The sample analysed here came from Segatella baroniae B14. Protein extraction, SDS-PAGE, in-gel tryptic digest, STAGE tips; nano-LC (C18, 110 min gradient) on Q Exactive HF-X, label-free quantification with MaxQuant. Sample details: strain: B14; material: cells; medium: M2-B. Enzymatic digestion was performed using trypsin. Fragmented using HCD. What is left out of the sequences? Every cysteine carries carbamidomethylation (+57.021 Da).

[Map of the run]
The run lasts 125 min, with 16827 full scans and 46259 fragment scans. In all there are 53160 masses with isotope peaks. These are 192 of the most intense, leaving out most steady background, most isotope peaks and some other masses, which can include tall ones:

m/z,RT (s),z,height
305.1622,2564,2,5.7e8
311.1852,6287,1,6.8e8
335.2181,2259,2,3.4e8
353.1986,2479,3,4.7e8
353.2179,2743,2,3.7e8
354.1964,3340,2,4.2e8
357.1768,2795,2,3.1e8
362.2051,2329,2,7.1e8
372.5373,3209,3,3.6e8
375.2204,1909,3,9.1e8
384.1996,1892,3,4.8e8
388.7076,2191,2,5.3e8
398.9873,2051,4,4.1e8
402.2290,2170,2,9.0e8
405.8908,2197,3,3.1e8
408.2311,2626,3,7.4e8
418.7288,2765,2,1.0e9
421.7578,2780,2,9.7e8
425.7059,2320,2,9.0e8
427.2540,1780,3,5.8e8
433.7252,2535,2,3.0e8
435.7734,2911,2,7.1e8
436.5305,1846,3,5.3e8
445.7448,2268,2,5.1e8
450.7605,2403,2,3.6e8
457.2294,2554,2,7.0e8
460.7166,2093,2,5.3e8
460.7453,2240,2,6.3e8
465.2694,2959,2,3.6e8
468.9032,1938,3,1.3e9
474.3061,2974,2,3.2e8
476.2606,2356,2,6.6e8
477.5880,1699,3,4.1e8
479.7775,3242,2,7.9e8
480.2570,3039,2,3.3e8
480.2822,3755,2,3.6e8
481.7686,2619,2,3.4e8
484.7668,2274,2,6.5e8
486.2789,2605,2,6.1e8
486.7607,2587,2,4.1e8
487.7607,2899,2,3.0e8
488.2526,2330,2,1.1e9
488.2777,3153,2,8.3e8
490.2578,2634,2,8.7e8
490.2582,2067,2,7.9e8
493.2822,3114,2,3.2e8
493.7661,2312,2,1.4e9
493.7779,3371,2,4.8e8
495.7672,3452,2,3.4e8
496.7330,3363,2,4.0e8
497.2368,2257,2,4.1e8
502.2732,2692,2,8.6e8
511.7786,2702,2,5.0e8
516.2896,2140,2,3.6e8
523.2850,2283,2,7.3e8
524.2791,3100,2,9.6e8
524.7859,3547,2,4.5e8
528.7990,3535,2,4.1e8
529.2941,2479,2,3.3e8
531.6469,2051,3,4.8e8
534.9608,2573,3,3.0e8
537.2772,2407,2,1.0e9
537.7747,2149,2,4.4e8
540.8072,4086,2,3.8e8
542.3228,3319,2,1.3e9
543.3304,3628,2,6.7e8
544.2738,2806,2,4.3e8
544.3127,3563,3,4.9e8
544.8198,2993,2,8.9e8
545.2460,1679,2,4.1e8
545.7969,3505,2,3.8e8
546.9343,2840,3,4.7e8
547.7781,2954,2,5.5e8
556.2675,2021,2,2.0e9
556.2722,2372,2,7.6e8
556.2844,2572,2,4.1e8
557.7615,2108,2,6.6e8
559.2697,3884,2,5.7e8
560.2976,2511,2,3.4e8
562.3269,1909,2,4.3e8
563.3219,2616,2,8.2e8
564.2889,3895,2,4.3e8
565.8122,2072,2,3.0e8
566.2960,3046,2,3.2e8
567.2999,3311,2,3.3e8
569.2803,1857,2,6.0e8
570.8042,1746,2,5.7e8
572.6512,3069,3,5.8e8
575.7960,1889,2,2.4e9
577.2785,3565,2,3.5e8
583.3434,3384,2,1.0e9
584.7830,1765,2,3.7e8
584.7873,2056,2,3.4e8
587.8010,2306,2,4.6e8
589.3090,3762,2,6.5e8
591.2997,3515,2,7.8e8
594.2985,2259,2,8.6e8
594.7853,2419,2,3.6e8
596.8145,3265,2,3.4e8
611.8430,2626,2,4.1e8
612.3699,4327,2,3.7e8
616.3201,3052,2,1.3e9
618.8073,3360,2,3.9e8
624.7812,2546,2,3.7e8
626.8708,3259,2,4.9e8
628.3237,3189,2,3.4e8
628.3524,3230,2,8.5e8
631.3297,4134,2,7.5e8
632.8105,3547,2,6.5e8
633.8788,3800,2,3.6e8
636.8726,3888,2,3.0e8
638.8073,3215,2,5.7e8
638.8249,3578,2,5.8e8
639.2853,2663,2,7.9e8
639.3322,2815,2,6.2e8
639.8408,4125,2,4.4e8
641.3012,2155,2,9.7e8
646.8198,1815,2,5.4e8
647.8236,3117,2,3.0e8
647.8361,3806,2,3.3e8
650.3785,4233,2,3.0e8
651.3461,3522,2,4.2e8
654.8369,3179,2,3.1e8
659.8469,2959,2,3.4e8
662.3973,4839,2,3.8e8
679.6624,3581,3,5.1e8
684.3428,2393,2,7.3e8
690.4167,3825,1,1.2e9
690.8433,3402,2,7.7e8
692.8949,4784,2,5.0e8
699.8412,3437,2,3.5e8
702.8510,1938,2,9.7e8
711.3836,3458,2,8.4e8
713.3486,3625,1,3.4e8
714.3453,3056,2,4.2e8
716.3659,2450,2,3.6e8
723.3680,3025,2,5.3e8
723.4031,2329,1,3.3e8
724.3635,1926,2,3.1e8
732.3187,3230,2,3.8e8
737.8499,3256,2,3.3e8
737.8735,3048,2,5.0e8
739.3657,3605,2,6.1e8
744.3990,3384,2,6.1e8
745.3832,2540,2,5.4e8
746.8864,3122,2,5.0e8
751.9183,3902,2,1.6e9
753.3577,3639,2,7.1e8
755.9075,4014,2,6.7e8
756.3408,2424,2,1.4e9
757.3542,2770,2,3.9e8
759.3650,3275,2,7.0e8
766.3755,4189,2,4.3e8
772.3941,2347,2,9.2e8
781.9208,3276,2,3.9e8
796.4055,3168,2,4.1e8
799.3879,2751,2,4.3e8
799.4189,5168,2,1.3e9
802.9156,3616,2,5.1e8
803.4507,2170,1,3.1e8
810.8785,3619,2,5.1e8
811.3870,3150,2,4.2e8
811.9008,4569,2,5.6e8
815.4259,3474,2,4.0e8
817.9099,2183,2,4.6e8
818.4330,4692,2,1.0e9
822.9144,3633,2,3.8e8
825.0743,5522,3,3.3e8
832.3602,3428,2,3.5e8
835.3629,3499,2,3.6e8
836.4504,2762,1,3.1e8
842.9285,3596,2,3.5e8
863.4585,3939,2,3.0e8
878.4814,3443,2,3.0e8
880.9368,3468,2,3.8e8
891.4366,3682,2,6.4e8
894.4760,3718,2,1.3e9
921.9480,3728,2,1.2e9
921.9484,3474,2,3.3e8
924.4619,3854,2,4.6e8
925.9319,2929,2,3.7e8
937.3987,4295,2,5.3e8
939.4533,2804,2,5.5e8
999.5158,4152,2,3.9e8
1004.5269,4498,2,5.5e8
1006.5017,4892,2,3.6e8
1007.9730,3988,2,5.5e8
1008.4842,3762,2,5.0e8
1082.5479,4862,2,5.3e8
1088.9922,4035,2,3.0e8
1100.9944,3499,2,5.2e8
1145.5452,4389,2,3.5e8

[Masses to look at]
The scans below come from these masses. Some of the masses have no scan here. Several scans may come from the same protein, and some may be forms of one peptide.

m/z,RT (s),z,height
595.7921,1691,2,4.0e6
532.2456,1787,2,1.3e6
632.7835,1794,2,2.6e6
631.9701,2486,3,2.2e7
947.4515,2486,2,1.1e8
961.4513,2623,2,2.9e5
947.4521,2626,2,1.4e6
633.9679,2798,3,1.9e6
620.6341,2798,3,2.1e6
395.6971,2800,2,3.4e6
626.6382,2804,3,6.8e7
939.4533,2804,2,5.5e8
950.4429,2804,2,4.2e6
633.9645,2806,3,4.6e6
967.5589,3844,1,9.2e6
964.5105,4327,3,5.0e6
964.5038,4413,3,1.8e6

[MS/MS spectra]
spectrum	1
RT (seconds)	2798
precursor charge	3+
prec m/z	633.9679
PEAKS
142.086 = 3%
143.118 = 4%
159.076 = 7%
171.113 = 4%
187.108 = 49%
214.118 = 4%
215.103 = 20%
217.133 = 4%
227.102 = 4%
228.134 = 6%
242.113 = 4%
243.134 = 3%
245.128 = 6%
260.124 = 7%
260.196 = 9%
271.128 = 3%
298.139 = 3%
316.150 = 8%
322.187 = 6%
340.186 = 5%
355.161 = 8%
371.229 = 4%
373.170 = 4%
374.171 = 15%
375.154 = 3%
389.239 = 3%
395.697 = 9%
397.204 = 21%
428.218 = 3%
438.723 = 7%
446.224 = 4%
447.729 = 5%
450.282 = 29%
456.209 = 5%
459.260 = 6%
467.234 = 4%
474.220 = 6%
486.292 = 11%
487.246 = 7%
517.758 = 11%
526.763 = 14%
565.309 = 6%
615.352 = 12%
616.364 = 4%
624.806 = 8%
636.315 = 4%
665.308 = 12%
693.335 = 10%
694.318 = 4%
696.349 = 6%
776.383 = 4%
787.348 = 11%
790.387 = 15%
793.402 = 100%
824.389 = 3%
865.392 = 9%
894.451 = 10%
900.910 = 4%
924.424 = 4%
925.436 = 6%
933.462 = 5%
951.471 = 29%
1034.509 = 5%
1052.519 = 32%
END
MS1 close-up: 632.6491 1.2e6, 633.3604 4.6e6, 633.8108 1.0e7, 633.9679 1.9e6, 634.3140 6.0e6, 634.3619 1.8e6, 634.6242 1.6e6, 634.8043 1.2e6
ID: VAGVSVTSNDGTPGGATTMR plus a sodium ion in place of a proton (+21.982 Da), site not determined
Posterior probability: 40%
Marked peaks: 636.315 (y6), 693.335 (y7), 790.387 (y8), 395.697 (y8(2+)), 446.224 (y9(2+)), 787.348 (y16(2+)), 865.392 (y18(2+)), 900.910 (y19(2+)), 171.113 (b2), 228.134 (b3), 143.118 (a2)

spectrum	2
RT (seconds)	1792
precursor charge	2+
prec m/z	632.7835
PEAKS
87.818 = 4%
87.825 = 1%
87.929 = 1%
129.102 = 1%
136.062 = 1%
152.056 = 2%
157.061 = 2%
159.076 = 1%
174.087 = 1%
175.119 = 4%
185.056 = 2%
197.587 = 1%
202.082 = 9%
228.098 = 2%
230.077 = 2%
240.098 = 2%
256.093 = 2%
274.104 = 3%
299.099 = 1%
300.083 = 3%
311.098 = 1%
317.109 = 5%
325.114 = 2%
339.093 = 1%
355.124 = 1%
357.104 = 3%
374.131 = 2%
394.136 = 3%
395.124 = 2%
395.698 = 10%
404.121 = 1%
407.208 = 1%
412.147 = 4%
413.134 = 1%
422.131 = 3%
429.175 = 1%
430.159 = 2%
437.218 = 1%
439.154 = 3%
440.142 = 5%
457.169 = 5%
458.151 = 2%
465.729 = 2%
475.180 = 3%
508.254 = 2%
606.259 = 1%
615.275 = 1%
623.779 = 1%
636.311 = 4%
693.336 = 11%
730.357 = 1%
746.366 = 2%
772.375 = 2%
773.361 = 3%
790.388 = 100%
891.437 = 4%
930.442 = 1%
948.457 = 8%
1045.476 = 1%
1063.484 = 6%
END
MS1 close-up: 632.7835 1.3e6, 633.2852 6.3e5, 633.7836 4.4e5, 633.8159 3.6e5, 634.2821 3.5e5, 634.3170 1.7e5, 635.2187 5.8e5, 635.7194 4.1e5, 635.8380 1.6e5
ID: SNDGTPGGATTMR
Posterior probability: 99%
Marked peaks: 175.119 (y1), 407.208 (y3), 508.254 (y4), 636.311 (y6), 693.336 (y7), 790.388 (y8), 395.698 (y8(2+)), 891.437 (y9), 948.457 (y10), 1063.484 (y11), 202.082 (b2), 317.109 (b3), 374.131 (b4), 475.180 (b5), 772.375 (y8-18), 773.361 (y8-17), 437.218 (y9-18(2+)), 930.442 (y10-18), 465.729 (y10-18(2+)), 1045.476 (y11-18), 185.056 (b2-17), 299.099 (b3-18), 300.083 (b3-17), 357.104 (b4-17), 457.169 (b5-18), 458.151 (b5-17), 174.087 (a2), 623.779 (precursor-18(2+)), 159.076 (GT internal), 230.077 (ND internal), 256.093 (DGT-18 internal), 274.104 (DGT internal)

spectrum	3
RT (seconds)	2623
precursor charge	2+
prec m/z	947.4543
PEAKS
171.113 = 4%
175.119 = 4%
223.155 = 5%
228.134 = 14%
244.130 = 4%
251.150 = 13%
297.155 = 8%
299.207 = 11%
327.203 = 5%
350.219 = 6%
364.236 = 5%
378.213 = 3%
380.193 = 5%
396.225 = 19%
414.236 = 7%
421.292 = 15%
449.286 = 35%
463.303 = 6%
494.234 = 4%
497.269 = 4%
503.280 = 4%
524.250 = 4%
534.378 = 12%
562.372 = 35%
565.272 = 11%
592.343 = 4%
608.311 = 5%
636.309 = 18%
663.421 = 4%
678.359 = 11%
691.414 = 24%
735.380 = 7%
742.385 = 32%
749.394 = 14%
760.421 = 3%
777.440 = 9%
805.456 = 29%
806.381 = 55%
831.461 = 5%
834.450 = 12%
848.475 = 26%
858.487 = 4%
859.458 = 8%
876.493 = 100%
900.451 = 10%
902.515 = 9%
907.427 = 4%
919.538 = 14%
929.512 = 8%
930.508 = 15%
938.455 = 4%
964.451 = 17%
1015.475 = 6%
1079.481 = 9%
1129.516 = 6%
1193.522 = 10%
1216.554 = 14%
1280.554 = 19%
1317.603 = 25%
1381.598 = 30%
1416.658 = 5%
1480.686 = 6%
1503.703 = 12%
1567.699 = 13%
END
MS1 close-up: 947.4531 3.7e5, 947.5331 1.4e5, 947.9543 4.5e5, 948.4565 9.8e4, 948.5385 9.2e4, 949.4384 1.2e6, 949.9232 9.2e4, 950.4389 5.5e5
ID: VAGVSVTSNDGTPGGATTM[Oxidation]R
Posterior probability: 99%
Marked peaks: 175.119 (y1), 524.250 (y4), 806.381 (y8), 907.427 (y9), 964.451 (y10), 1079.481 (y11), 1193.522 (y12), 1280.554 (y13), 1381.598 (y14), 1567.699 (y16), 171.113 (b2), 228.134 (b3), 327.203 (b4), 414.236 (b5), 742.385 (y8-64), 900.451 (y10-64), 1015.475 (y11-64), 1129.516 (y12-64), 1216.554 (y13-64), 1317.603 (y14-64), 1503.703 (y16-64), 396.225 (b5-18), 299.207 (a4), 938.455 (precursor-18(2+)), 244.130 (GVS internal)

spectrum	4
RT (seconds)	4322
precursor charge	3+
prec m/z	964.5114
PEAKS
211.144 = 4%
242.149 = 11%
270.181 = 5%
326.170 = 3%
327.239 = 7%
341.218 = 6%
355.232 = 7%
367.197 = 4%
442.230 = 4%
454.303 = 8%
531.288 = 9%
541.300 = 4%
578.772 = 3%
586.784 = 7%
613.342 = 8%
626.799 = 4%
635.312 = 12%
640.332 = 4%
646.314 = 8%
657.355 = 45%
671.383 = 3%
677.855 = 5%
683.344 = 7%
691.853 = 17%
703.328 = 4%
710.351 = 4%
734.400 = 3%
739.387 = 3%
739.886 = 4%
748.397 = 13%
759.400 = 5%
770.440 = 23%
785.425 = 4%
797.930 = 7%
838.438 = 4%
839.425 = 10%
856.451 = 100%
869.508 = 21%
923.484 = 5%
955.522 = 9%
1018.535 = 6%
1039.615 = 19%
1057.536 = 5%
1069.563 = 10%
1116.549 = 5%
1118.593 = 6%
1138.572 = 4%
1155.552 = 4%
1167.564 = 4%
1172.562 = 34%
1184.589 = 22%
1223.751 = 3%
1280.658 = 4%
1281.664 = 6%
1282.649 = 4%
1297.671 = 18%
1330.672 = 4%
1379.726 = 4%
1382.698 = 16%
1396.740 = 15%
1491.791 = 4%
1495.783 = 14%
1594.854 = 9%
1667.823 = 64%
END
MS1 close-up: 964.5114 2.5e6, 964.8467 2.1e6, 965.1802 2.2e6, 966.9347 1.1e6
ID: IRGGSSLNASNDPLIVIDNVPIDNNGVK
Posterior probability: 99%
Marked peaks: 531.288 (y5), 646.314 (y6), 759.400 (y7), 955.522 (y9), 1069.563 (y10), 1184.589 (y11), 1297.671 (y12), 1396.740 (y13), 671.383 (b7), 785.425 (b8), 1057.536 (b11), 1172.562 (b12), 586.784 (b12(2+)), 635.312 (b13(2+)), 1382.698 (b14), 691.853 (b14(2+)), 1495.783 (b15), 748.397 (b15(2+)), 1594.854 (b16), 797.930 (b16(2+)), 1018.535 (b20(2+)), 1167.564 (y11-17), 640.332 (y12-18(2+)), 1379.726 (y13-17), 626.799 (b13-17(2+)), 683.344 (b14-17(2+)), 739.387 (b15-18(2+)), 739.886 (b15-17(2+)), 211.144 (PL internal), 326.170 (DPL internal), 442.230 (VIDN internal)

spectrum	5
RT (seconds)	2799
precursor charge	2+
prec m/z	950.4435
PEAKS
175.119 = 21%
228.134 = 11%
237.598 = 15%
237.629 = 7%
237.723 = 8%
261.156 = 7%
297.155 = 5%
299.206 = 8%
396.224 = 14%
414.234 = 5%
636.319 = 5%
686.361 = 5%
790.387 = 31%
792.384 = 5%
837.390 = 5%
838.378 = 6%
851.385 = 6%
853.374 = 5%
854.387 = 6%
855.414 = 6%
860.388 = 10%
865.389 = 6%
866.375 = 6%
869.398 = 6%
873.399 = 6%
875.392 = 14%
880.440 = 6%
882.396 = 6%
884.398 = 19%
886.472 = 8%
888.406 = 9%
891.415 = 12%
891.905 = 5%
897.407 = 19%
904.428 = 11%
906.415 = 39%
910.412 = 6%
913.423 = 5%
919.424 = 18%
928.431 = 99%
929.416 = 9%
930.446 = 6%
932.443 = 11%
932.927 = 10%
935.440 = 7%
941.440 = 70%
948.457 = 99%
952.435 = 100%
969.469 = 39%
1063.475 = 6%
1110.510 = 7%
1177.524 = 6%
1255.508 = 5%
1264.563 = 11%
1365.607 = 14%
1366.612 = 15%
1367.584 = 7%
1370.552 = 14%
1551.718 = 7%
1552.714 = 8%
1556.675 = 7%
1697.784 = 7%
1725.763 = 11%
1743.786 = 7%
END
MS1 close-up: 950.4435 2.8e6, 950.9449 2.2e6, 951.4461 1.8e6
ID: unassigned

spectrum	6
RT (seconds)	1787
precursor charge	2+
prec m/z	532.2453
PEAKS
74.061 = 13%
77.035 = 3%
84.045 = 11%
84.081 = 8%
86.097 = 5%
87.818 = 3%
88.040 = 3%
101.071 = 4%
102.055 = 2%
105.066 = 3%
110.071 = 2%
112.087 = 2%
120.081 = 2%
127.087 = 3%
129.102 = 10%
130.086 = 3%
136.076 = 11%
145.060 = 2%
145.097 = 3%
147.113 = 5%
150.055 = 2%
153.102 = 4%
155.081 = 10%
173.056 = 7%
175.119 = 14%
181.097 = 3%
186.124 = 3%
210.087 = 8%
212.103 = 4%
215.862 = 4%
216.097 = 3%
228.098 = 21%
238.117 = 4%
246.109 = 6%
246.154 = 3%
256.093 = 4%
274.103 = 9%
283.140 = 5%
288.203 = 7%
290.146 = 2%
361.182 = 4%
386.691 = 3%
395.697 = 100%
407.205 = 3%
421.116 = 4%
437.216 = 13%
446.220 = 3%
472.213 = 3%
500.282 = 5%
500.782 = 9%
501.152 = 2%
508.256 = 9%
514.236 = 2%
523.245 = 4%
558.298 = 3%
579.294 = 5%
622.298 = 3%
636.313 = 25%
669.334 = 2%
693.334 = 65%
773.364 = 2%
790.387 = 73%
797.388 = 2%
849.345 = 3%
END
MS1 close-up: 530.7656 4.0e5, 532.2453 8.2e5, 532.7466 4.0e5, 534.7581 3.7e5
Relative to scan 2, this peptide measures about 201.08 Da lighter. The peaks in common include that scan's y1, y3, y4, y6, y7, y8 and y8(2+). Shifted by that mass: that scan's b4 to 173.056 (b2 here), b5 to 274.103 (b3 here).
ID: DGTPGGATTMR
Posterior probability: 99%
Marked peaks: 175.119 (y1), 407.205 (y3), 508.256 (y4), 579.294 (y5), 290.146 (y5(2+)), 636.313 (y6), 693.334 (y7), 790.387 (y8), 395.697 (y8(2+)), 446.220 (y9(2+)), 173.056 (b2), 274.103 (b3), 773.364 (y8-17), 386.691 (y8-18(2+)), 437.216 (y9-18(2+)), 256.093 (b3-18), 88.040 (a1), 145.060 (a2), 246.109 (a3), 523.245 (precursor-18(2+)), 127.087 (PG-28 internal), 155.081 (PG internal), 212.103 (PGG internal), 283.140 (PGGA internal), 74.061 (imm T), 112.087 (imm R-17)

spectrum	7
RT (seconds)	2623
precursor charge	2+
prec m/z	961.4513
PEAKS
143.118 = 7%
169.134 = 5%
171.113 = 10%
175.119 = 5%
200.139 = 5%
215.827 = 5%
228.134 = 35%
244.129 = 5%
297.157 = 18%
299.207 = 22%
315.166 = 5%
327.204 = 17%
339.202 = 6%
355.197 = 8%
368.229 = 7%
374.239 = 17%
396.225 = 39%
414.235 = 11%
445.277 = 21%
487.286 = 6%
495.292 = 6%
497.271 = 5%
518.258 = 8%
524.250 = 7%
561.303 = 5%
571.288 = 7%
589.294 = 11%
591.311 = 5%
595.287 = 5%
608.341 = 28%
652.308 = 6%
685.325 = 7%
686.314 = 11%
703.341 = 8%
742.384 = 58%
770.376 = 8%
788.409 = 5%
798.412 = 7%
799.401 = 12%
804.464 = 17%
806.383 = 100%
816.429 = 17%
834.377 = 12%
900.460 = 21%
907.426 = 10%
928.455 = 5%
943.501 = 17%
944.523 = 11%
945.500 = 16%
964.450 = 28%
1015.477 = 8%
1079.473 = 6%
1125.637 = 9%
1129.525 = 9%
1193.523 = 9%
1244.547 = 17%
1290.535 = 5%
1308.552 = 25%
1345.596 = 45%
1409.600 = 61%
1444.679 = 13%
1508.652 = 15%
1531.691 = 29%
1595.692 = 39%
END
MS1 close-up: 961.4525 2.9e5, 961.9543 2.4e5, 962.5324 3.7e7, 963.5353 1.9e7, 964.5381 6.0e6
Against scan 3, the neutral mass is about 27.99 Da heavier. The peaks in common include scan 3's b5, y1, y4, y8, y9, y10, y11 and y12. Moved by the same mass: scan 3's y13 to 1308.552, y14 to 1409.600, y16 to 1595.692.
ID: VAGVSVTS[Formyl]NDGTPGGATTM[Oxidation]R
Posterior probability: 90%
Marked peaks: 175.119 (y1), 524.250 (y4), 595.287 (y5), 652.308 (y6), 806.383 (y8), 907.426 (y9), 964.450 (y10), 1079.473 (y11), 1193.523 (y12), 1308.552 (y13), 1409.600 (y14), 1508.652 (y15), 1595.692 (y16), 171.113 (b2), 228.134 (b3), 327.204 (b4), 414.235 (b5), 1015.477 (b11), 742.384 (y8-64), 900.460 (y10-64), 1129.525 (y12-64), 1244.547 (y13-64), 1290.535 (y13-18), 1345.596 (y14-64), 1531.691 (y16-64), 396.225 (b5-18), 495.292 (b6-18), 143.118 (a2), 200.139 (a3), 299.207 (a4), 244.129 (GVS internal), 315.166 (AGVS internal)

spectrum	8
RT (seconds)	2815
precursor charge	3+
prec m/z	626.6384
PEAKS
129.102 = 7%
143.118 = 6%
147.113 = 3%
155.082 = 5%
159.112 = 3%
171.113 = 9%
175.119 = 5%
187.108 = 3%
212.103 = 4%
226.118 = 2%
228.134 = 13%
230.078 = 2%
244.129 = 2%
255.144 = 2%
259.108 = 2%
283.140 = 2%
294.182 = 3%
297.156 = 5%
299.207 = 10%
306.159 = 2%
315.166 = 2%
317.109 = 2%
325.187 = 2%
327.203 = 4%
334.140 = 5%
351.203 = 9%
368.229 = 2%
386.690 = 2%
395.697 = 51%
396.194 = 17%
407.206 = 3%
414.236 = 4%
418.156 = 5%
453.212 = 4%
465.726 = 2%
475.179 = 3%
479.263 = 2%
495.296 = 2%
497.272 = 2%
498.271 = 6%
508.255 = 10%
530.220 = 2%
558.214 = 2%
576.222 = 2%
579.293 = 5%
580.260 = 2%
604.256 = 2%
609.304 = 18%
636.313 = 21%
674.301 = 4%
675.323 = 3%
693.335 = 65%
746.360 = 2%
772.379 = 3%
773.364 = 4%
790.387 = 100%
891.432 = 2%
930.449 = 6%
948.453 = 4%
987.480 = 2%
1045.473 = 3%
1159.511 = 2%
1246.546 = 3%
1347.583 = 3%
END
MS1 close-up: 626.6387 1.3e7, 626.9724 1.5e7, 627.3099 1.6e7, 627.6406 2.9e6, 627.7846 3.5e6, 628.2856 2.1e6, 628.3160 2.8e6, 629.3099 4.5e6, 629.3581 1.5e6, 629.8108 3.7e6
Relative to scan 3, the neutral mass is about 16.00 Da lighter. The peaks in common include that scan's b2, b3, b4, b5 and y1. Moved by the same mass: that scan's y4 to 508.255, y8 to 790.387, y9 to 891.432, y10 to 948.453.
ID: VAGVSVTSNDGTPGGATTMR
Posterior probability: 99%
Marked peaks: 175.119 (y1), 306.159 (y2), 407.206 (y3), 508.255 (y4), 579.293 (y5), 636.313 (y6), 693.335 (y7), 790.387 (y8), 395.697 (y8(2+)), 891.432 (y9), 948.453 (y10), 171.113 (b2), 228.134 (b3), 327.203 (b4), 414.236 (b5), 930.449 (b10), 987.480 (b11), 675.323 (y7-18), 772.379 (y8-18), 773.364 (y8-17), 386.690 (y8-18(2+)), 465.726 (y10-18(2+)), 1045.473 (y11-18), 1159.511 (y12-18), 580.260 (y12-18(2+)), 1246.546 (y13-18), 1347.583 (y14-18), 674.301 (y14-18(2+)), 495.296 (b6-18), 143.118 (a2), 299.207 (a4), 155.082 (PG internal), 159.112 (VS-28 internal), 187.108 (VS internal), 212.103 (PGG internal), 226.118 (GVS-18 internal), 230.078 (ND internal), 244.129 (GVS internal), 283.140 (PGGA internal), 315.166 (AGVS internal), 317.109 (SND internal), 418.156 (TSND internal)

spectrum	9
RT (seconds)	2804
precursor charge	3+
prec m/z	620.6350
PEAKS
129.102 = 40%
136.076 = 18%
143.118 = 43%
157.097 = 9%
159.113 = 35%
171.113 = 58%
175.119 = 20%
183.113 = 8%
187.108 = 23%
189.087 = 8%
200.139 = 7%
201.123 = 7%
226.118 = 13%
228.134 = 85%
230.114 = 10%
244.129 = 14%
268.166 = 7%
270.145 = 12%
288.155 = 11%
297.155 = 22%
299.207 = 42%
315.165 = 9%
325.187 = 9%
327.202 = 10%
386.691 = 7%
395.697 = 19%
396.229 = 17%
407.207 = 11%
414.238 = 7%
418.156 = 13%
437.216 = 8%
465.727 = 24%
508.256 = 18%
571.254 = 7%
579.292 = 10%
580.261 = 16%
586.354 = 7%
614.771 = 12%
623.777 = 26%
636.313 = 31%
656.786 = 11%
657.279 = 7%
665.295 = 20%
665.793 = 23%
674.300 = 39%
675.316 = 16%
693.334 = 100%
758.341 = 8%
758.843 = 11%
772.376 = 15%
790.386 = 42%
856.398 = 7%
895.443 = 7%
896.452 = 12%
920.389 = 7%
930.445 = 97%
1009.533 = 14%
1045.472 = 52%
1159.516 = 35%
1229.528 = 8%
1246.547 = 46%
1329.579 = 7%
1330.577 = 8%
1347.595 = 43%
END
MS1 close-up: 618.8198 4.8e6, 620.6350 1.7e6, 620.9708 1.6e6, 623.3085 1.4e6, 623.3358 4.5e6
Relative to scan 8, this peptide measures about 18.01 Da lighter. The peaks in common include that scan's y1, y3, y4, y5, y6, y7, y8 and y8(2+).
ID: VAGVSVTSNDGT[Dehydrated]PGGATTMR
Posterior probability: 90%
Marked peaks: 175.119 (y1), 407.207 (y3), 508.256 (y4), 579.292 (y5), 636.313 (y6), 693.334 (y7), 790.386 (y8), 395.697 (y8(2+)), 437.216 (y9(2+)), 465.727 (y10(2+)), 1045.472 (y11), 1159.516 (y12), 580.261 (y12(2+)), 1246.547 (y13), 623.777 (y13(2+)), 1347.595 (y14), 674.300 (y14(2+)), 171.113 (b2), 228.134 (b3), 327.202 (b4), 414.238 (b5), 930.445 (b10), 772.376 (y8-18), 386.691 (y8-18(2+)), 856.398 (y9-17), 571.254 (y12-18(2+)), 1229.528 (y13-17), 614.771 (y13-18(2+)), 1329.579 (y14-18), 1330.577 (y14-17), 665.295 (y14-18(2+)), 665.793 (y14-17(2+)), 758.341 (y16-18(2+)), 758.843 (y16-17(2+)), 143.118 (a2), 200.139 (a3), 299.207 (a4), 129.102 (GV-28 internal), 157.097 (GV internal), 159.113 (VS-28 internal), 183.113 (VT-18 internal), 187.108 (VS internal), 189.087 (TS internal), 201.123 (VT internal), 226.118 (GVS-18 internal), 230.114 (GAT internal), 244.129 (GVS internal), 270.145 (SVT-18 internal), 288.155 (SVT internal), 315.165 (AGVS internal), 418.156 (TSND internal)

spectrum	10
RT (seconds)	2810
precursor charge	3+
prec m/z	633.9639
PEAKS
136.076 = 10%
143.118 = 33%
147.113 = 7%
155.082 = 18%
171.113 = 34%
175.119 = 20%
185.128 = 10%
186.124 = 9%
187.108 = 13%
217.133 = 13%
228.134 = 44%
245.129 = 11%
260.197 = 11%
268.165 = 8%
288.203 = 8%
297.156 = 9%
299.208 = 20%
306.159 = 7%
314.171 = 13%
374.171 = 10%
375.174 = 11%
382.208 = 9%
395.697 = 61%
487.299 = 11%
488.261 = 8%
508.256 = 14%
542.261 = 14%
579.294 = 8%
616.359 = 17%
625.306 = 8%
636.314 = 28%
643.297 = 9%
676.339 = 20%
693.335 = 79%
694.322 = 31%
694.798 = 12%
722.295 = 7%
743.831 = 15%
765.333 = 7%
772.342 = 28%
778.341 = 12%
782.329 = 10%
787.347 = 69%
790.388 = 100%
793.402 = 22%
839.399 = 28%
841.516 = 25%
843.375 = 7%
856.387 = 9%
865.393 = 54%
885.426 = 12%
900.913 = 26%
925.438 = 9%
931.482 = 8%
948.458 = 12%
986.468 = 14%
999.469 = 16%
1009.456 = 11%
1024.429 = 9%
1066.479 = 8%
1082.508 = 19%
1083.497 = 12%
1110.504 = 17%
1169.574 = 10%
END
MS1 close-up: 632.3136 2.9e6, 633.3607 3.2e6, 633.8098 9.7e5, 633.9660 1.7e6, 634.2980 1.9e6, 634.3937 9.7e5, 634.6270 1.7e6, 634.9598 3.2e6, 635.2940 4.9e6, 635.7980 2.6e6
Compared with scan 8, this peptide measures about 21.98 Da heavier. Recurring here: that scan's y2, y4, y5, y6, y7, y8, y8(2+) and y10. Moved by the same mass: that scan's b11 to 1009.456.
ID: VAGVSVTSNDGTPGGATTMR plus a sodium ion in place of a proton (+21.982 Da), site not determined
Posterior probability: 90%
Marked peaks: 175.119 (y1), 306.159 (y2), 508.256 (y4), 579.294 (y5), 636.314 (y6), 693.335 (y7), 790.388 (y8), 395.697 (y8(2+)), 948.458 (y10), 743.831 (y15(2+)), 787.347 (y16(2+)), 865.393 (y18(2+)), 900.913 (y19(2+)), 171.113 (b2), 228.134 (b3), 1009.456 (b11), 1110.504 (b12), 778.341 (y16-18(2+)), 856.387 (y18-18(2+)), 143.118 (a2), 1082.508 (a12), 155.082 (PG internal), 187.108 (VS internal)

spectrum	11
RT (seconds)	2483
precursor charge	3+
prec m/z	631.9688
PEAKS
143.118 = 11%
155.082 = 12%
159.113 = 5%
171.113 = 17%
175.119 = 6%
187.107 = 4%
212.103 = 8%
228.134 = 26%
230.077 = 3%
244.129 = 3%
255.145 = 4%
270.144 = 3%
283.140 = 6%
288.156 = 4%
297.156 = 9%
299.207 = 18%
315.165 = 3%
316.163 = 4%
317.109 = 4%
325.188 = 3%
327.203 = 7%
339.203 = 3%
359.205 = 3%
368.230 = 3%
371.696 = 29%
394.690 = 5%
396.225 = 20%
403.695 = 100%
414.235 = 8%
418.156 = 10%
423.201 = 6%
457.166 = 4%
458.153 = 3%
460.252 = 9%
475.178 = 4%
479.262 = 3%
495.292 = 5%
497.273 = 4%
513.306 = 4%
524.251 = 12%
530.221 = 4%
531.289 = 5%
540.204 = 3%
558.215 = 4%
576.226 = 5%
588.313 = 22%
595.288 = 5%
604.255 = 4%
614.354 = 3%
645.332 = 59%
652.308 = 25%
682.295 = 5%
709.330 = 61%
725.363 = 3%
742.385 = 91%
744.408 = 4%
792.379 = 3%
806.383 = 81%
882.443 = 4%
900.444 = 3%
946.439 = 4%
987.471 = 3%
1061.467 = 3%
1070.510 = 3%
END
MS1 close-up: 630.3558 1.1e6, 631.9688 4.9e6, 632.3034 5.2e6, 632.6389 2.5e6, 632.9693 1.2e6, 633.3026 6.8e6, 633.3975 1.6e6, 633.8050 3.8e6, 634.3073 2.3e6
Same neutral mass as scan 3, at another charge, but 2 min earlier. The peaks in common include that scan's b2, b3, b4, b5, y1, y4 and y8.
ID: VAGVSVTSNDGTPGGATTM[Oxidation]R
Posterior probability: 99%
Marked peaks: 175.119 (y1), 423.201 (y3), 212.103 (y3(2+)), 524.251 (y4), 595.288 (y5), 652.308 (y6), 709.330 (y7), 806.383 (y8), 403.695 (y8(2+)), 171.113 (b2), 228.134 (b3), 327.203 (b4), 414.235 (b5), 513.306 (b6), 614.354 (b7), 987.471 (b11), 359.205 (y3-64), 460.252 (y4-64), 531.289 (y5-64), 588.313 (y6-64), 645.332 (y7-64), 742.385 (y8-64), 371.696 (y8-64(2+)), 394.690 (y8-18(2+)), 946.439 (y10-18), 1061.467 (y11-18), 682.295 (y14-18(2+)), 396.225 (b5-18), 495.292 (b6-18), 1070.510 (b12-18), 143.118 (a2), 299.207 (a4), 155.082 (PG internal), 159.113 (VS-28 internal), 187.107 (VS internal), 230.077 (ND internal), 244.129 (GVS internal), 270.144 (SVT-18 internal), 283.140 (PGGA internal), 288.156 (SVT internal), 315.165 (AGVS internal), 317.109 (SND internal), 418.156 (TSND internal)

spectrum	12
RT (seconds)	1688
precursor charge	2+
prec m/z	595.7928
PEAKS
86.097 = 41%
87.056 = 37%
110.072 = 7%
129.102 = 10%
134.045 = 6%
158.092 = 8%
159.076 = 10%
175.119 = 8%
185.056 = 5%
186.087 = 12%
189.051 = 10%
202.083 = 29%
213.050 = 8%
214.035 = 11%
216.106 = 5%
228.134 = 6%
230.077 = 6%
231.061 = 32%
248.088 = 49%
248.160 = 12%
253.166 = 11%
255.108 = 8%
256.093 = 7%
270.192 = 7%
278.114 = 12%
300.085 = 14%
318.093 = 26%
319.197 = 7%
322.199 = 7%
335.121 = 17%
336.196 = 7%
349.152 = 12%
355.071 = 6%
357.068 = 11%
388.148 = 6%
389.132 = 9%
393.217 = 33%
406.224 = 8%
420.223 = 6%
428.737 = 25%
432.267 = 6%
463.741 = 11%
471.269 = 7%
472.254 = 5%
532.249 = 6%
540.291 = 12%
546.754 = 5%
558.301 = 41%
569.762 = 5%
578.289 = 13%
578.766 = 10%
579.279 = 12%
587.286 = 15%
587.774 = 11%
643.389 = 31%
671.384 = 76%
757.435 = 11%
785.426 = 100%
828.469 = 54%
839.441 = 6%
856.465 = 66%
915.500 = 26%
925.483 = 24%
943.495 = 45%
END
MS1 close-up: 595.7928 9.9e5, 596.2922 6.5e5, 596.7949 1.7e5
ID: IRGGSSLNASND
Posterior probability: 99%
Marked peaks: 134.045 (y1), 248.088 (y2), 335.121 (y3), 270.192 (b2), 471.269 (b5), 558.301 (b6), 671.384 (b7), 336.196 (b7(2+)), 785.426 (b8), 393.217 (b8(2+)), 856.465 (b9), 428.737 (b9(2+)), 943.495 (b10), 472.254 (b10(2+)), 230.077 (y2-18), 231.061 (y2-17), 318.093 (y3-17), 388.148 (y4-18), 389.132 (y4-17), 253.166 (b2-17), 540.291 (b6-18), 839.441 (b9-17), 420.223 (b9-17(2+)), 925.483 (b10-18), 463.741 (b10-17(2+)), 643.389 (a7), 757.435 (a8), 828.469 (a9), 915.500 (a10), 158.092 (NA-28 internal), 159.076 (AS internal), 186.087 (NA internal), 202.083 (SN internal), 228.134 (LN internal), 86.097 (imm L/I), 87.056 (imm N)

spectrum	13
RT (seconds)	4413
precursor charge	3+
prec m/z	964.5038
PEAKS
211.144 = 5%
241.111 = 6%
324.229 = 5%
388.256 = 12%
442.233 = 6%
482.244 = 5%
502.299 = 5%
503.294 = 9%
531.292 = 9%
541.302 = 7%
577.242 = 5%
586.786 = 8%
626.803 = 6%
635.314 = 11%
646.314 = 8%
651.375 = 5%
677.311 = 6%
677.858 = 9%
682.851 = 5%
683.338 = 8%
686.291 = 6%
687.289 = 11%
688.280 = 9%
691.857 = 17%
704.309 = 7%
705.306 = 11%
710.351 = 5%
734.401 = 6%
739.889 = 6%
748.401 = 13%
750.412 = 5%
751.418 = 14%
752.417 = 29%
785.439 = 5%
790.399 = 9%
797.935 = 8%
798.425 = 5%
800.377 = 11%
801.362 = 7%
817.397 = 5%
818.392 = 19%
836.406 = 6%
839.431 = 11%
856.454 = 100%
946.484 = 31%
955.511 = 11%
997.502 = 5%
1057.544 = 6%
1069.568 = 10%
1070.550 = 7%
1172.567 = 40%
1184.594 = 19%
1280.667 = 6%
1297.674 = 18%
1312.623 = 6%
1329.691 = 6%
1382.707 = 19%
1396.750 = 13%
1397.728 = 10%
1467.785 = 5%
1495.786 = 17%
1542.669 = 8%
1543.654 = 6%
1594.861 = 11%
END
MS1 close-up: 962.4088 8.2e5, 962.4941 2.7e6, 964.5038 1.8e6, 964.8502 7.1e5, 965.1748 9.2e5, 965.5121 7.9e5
Same precursor as scan 4, but 2 min later. The peaks in common include scan 4's b16(2+), y5, y6, y9, y10, y11, y12 and y13.
ID: IRGGSSLNASNDPLIVIDNVPIDNNGVK
Posterior probability: 90%
Marked peaks: 531.292 (y5), 646.314 (y6), 955.511 (y9), 1069.568 (y10), 1184.594 (y11), 1297.674 (y12), 1396.750 (y13), 785.439 (b8), 856.454 (b9), 1057.544 (b11), 1172.567 (b12), 586.786 (b12(2+)), 635.314 (b13(2+)), 1382.707 (b14), 691.857 (b14(2+)), 1495.786 (b15), 748.401 (b15(2+)), 1594.861 (b16), 797.935 (b16(2+)), 1280.667 (y12-17), 839.431 (b9-17), 626.803 (b13-17(2+)), 682.851 (b14-18(2+)), 683.338 (b14-17(2+)), 739.889 (b15-17(2+)), 211.144 (PL internal), 324.229 (PLI internal), 442.233 (VIDN internal)

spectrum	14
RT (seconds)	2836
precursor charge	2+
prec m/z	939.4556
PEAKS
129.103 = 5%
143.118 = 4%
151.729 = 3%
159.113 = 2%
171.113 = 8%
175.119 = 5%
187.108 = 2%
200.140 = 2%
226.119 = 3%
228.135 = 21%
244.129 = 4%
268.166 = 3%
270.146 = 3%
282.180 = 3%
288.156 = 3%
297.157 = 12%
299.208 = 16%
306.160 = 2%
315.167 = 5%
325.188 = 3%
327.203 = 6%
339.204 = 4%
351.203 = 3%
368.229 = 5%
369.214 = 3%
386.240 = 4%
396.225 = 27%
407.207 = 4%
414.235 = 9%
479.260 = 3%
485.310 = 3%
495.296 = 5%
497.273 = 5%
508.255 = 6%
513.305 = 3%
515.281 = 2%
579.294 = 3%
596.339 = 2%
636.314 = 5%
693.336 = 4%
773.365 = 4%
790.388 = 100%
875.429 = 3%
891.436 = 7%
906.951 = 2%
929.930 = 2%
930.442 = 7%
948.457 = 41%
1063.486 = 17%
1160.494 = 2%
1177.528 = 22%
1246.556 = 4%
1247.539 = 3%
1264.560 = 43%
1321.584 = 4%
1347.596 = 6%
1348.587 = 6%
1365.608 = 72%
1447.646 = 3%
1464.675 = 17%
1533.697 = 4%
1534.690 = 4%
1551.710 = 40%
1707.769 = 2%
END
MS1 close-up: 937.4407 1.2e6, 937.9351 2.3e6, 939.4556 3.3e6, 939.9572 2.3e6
The same neutral mass as scan 8, in a different charge state and at about the same time. The peaks in common include that scan's y3, y4, y5, y6, y7, y8, y9 and y10.
ID: VAGVSVTSNDGTPGGATTMR
Posterior probability: 99%
Marked peaks: 175.119 (y1), 306.160 (y2), 407.207 (y3), 508.255 (y4), 579.294 (y5), 636.314 (y6), 693.336 (y7), 790.388 (y8), 891.436 (y9), 948.457 (y10), 1063.486 (y11), 1177.528 (y12), 1264.560 (y13), 1365.608 (y14), 1464.675 (y15), 1551.710 (y16), 171.113 (b2), 228.135 (b3), 327.203 (b4), 414.235 (b5), 513.305 (b6), 773.365 (y8-17), 1160.494 (y12-17), 1246.556 (y13-18), 1247.539 (y13-17), 1347.596 (y14-18), 1348.587 (y14-17), 1447.646 (y15-17), 1533.697 (y16-18), 1534.690 (y16-17), 396.225 (b5-18), 495.296 (b6-18), 596.339 (b7-18), 143.118 (a2), 200.140 (a3), 299.208 (a4), 386.240 (a5), 485.310 (a6), 159.113 (VS-28 internal), 187.108 (VS internal), 226.119 (GVS-18 internal), 244.129 (GVS internal), 270.146 (SVT-18 internal), 288.156 (SVT internal), 315.167 (AGVS internal)

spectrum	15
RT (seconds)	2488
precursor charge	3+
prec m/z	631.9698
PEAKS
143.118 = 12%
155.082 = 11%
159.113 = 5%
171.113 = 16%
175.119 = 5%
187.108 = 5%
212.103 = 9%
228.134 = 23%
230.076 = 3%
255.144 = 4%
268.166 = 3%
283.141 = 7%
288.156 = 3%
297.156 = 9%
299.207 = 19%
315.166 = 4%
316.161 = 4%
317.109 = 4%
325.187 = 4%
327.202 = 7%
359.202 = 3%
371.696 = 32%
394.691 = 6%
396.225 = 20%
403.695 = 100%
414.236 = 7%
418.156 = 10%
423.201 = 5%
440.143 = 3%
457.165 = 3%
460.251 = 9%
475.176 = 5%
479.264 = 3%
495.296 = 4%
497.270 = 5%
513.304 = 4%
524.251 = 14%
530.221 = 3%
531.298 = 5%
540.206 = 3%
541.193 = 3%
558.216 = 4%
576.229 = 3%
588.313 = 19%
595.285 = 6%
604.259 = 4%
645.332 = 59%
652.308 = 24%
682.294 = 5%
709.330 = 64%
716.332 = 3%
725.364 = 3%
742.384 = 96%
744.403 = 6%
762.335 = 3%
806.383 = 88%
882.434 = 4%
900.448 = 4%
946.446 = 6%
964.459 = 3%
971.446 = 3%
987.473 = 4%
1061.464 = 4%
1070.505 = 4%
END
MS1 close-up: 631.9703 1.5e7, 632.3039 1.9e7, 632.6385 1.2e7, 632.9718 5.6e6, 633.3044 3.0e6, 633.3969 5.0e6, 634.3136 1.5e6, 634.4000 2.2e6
The same precursor as scan 11 and at about the same time. Shared peaks include that scan's y3, y3(2+), y4, y5, y6, y7, y8 and y8(2+).
ID: VAGVSVTSNDGTPGGATTM[Oxidation]R
Posterior probability: 99%
Marked peaks: 175.119 (y1), 423.201 (y3), 212.103 (y3(2+)), 524.251 (y4), 595.285 (y5), 652.308 (y6), 709.330 (y7), 806.383 (y8), 403.695 (y8(2+)), 964.459 (y10), 171.113 (b2), 228.134 (b3), 327.202 (b4), 414.236 (b5), 513.304 (b6), 987.473 (b11), 359.202 (y3-64), 460.251 (y4-64), 588.313 (y6-64), 645.332 (y7-64), 742.384 (y8-64), 371.696 (y8-64(2+)), 394.691 (y8-18(2+)), 900.448 (y10-64), 946.446 (y10-18), 1061.464 (y11-18), 682.294 (y14-18(2+)), 396.225 (b5-18), 495.296 (b6-18), 1070.505 (b12-18), 143.118 (a2), 299.207 (a4), 155.082 (PG internal), 159.113 (VS-28 internal), 187.108 (VS internal), 230.076 (ND internal), 283.141 (PGGA internal), 288.156 (SVT internal), 315.166 (AGVS internal), 317.109 (SND internal), 418.156 (TSND internal)

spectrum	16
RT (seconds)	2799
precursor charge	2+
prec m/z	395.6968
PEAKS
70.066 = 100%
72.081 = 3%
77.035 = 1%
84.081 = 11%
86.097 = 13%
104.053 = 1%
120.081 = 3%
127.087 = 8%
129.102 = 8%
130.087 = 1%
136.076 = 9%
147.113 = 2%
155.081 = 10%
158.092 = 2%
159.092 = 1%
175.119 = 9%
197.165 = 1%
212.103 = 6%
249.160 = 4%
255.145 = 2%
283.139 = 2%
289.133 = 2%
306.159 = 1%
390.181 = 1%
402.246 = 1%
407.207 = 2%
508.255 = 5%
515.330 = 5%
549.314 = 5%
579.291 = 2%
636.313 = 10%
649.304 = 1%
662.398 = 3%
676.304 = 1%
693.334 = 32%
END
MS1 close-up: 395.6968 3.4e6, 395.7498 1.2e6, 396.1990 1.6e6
Relative to scan 6, this peptide measures about 273.10 Da lighter. Recurring here: that scan's y1, y3, y4, y5, y6 and y7.
ID: PGGATTMR
Posterior probability: 99%
Marked peaks: 175.119 (y1), 306.159 (y2), 407.207 (y3), 508.255 (y4), 579.291 (y5), 636.313 (y6), 693.334 (y7), 155.081 (b2), 212.103 (b3), 283.139 (b4), 158.092 (y1-17), 289.133 (y2-17), 390.181 (y3-17), 676.304 (y7-17), 127.087 (a2), 255.145 (a4), 70.066 (imm P), 104.053 (imm M)

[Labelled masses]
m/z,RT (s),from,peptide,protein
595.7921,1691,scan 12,IRGGSSLNASND,Outer membrane protein (D8DXY3)
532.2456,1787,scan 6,DGTPGGATTMR,Outer membrane protein (D8DXY3)
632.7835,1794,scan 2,SNDGTPGGATTMR,Outer membrane protein (D8DXY3)
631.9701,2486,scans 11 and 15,VAGVSVTSNDGTPGGATTM[Oxidation]R,Outer membrane protein (D8DXY3)
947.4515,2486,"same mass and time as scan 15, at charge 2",VAGVSVTSNDGTPGGATTM[Oxidation]R,Outer membrane protein (D8DXY3)
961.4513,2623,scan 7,VAGVSVTS[Formyl]NDGTPGGATTM[Oxidation]R,Outer membrane protein (D8DXY3)
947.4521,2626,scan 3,VAGVSVTSNDGTPGGATTM[Oxidation]R,Outer membrane protein (D8DXY3)
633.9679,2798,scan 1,VAGVSVTSNDGTPGGATTMR + a sodium ion in place of a proton (+21.982 Da) (site open) (only a guess),"Outer membrane protein (D8DXY3), if the peptide is right"
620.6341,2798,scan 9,VAGVSVTSNDGT[Dehydrated]PGGATTMR,Outer membrane protein (D8DXY3)
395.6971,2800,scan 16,PGGATTMR,Outer membrane protein (D8DXY3)
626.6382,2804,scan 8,VAGVSVTSNDGTPGGATTMR,Outer membrane protein (D8DXY3)
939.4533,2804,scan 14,VAGVSVTSNDGTPGGATTMR,Outer membrane protein (D8DXY3)
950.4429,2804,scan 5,unlabelled,-
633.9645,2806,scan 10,VAGVSVTSNDGTPGGATTMR with a sodium ion in place of a proton (+21.982 Da); the site is not settled,Outer membrane protein (D8DXY3)
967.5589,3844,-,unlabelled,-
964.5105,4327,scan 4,IRGGSSLNASNDPLIVIDNVPIDNNGVK,Outer membrane protein (D8DXY3)
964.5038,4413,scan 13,IRGGSSLNASNDPLIVIDNVPIDNNGVK,Outer membrane protein (D8DXY3)

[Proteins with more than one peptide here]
- Scans 2, 3, 4, 6, 7, 8, 9, 10, 11, 12, 13, 14, 15 and 16: 6 peptides of Outer membrane protein (PBR_0332, D8DXY3, Segatella baroniae). These scans cover residues 148-195 of its 1030 residues. Scan 1 may belong here too.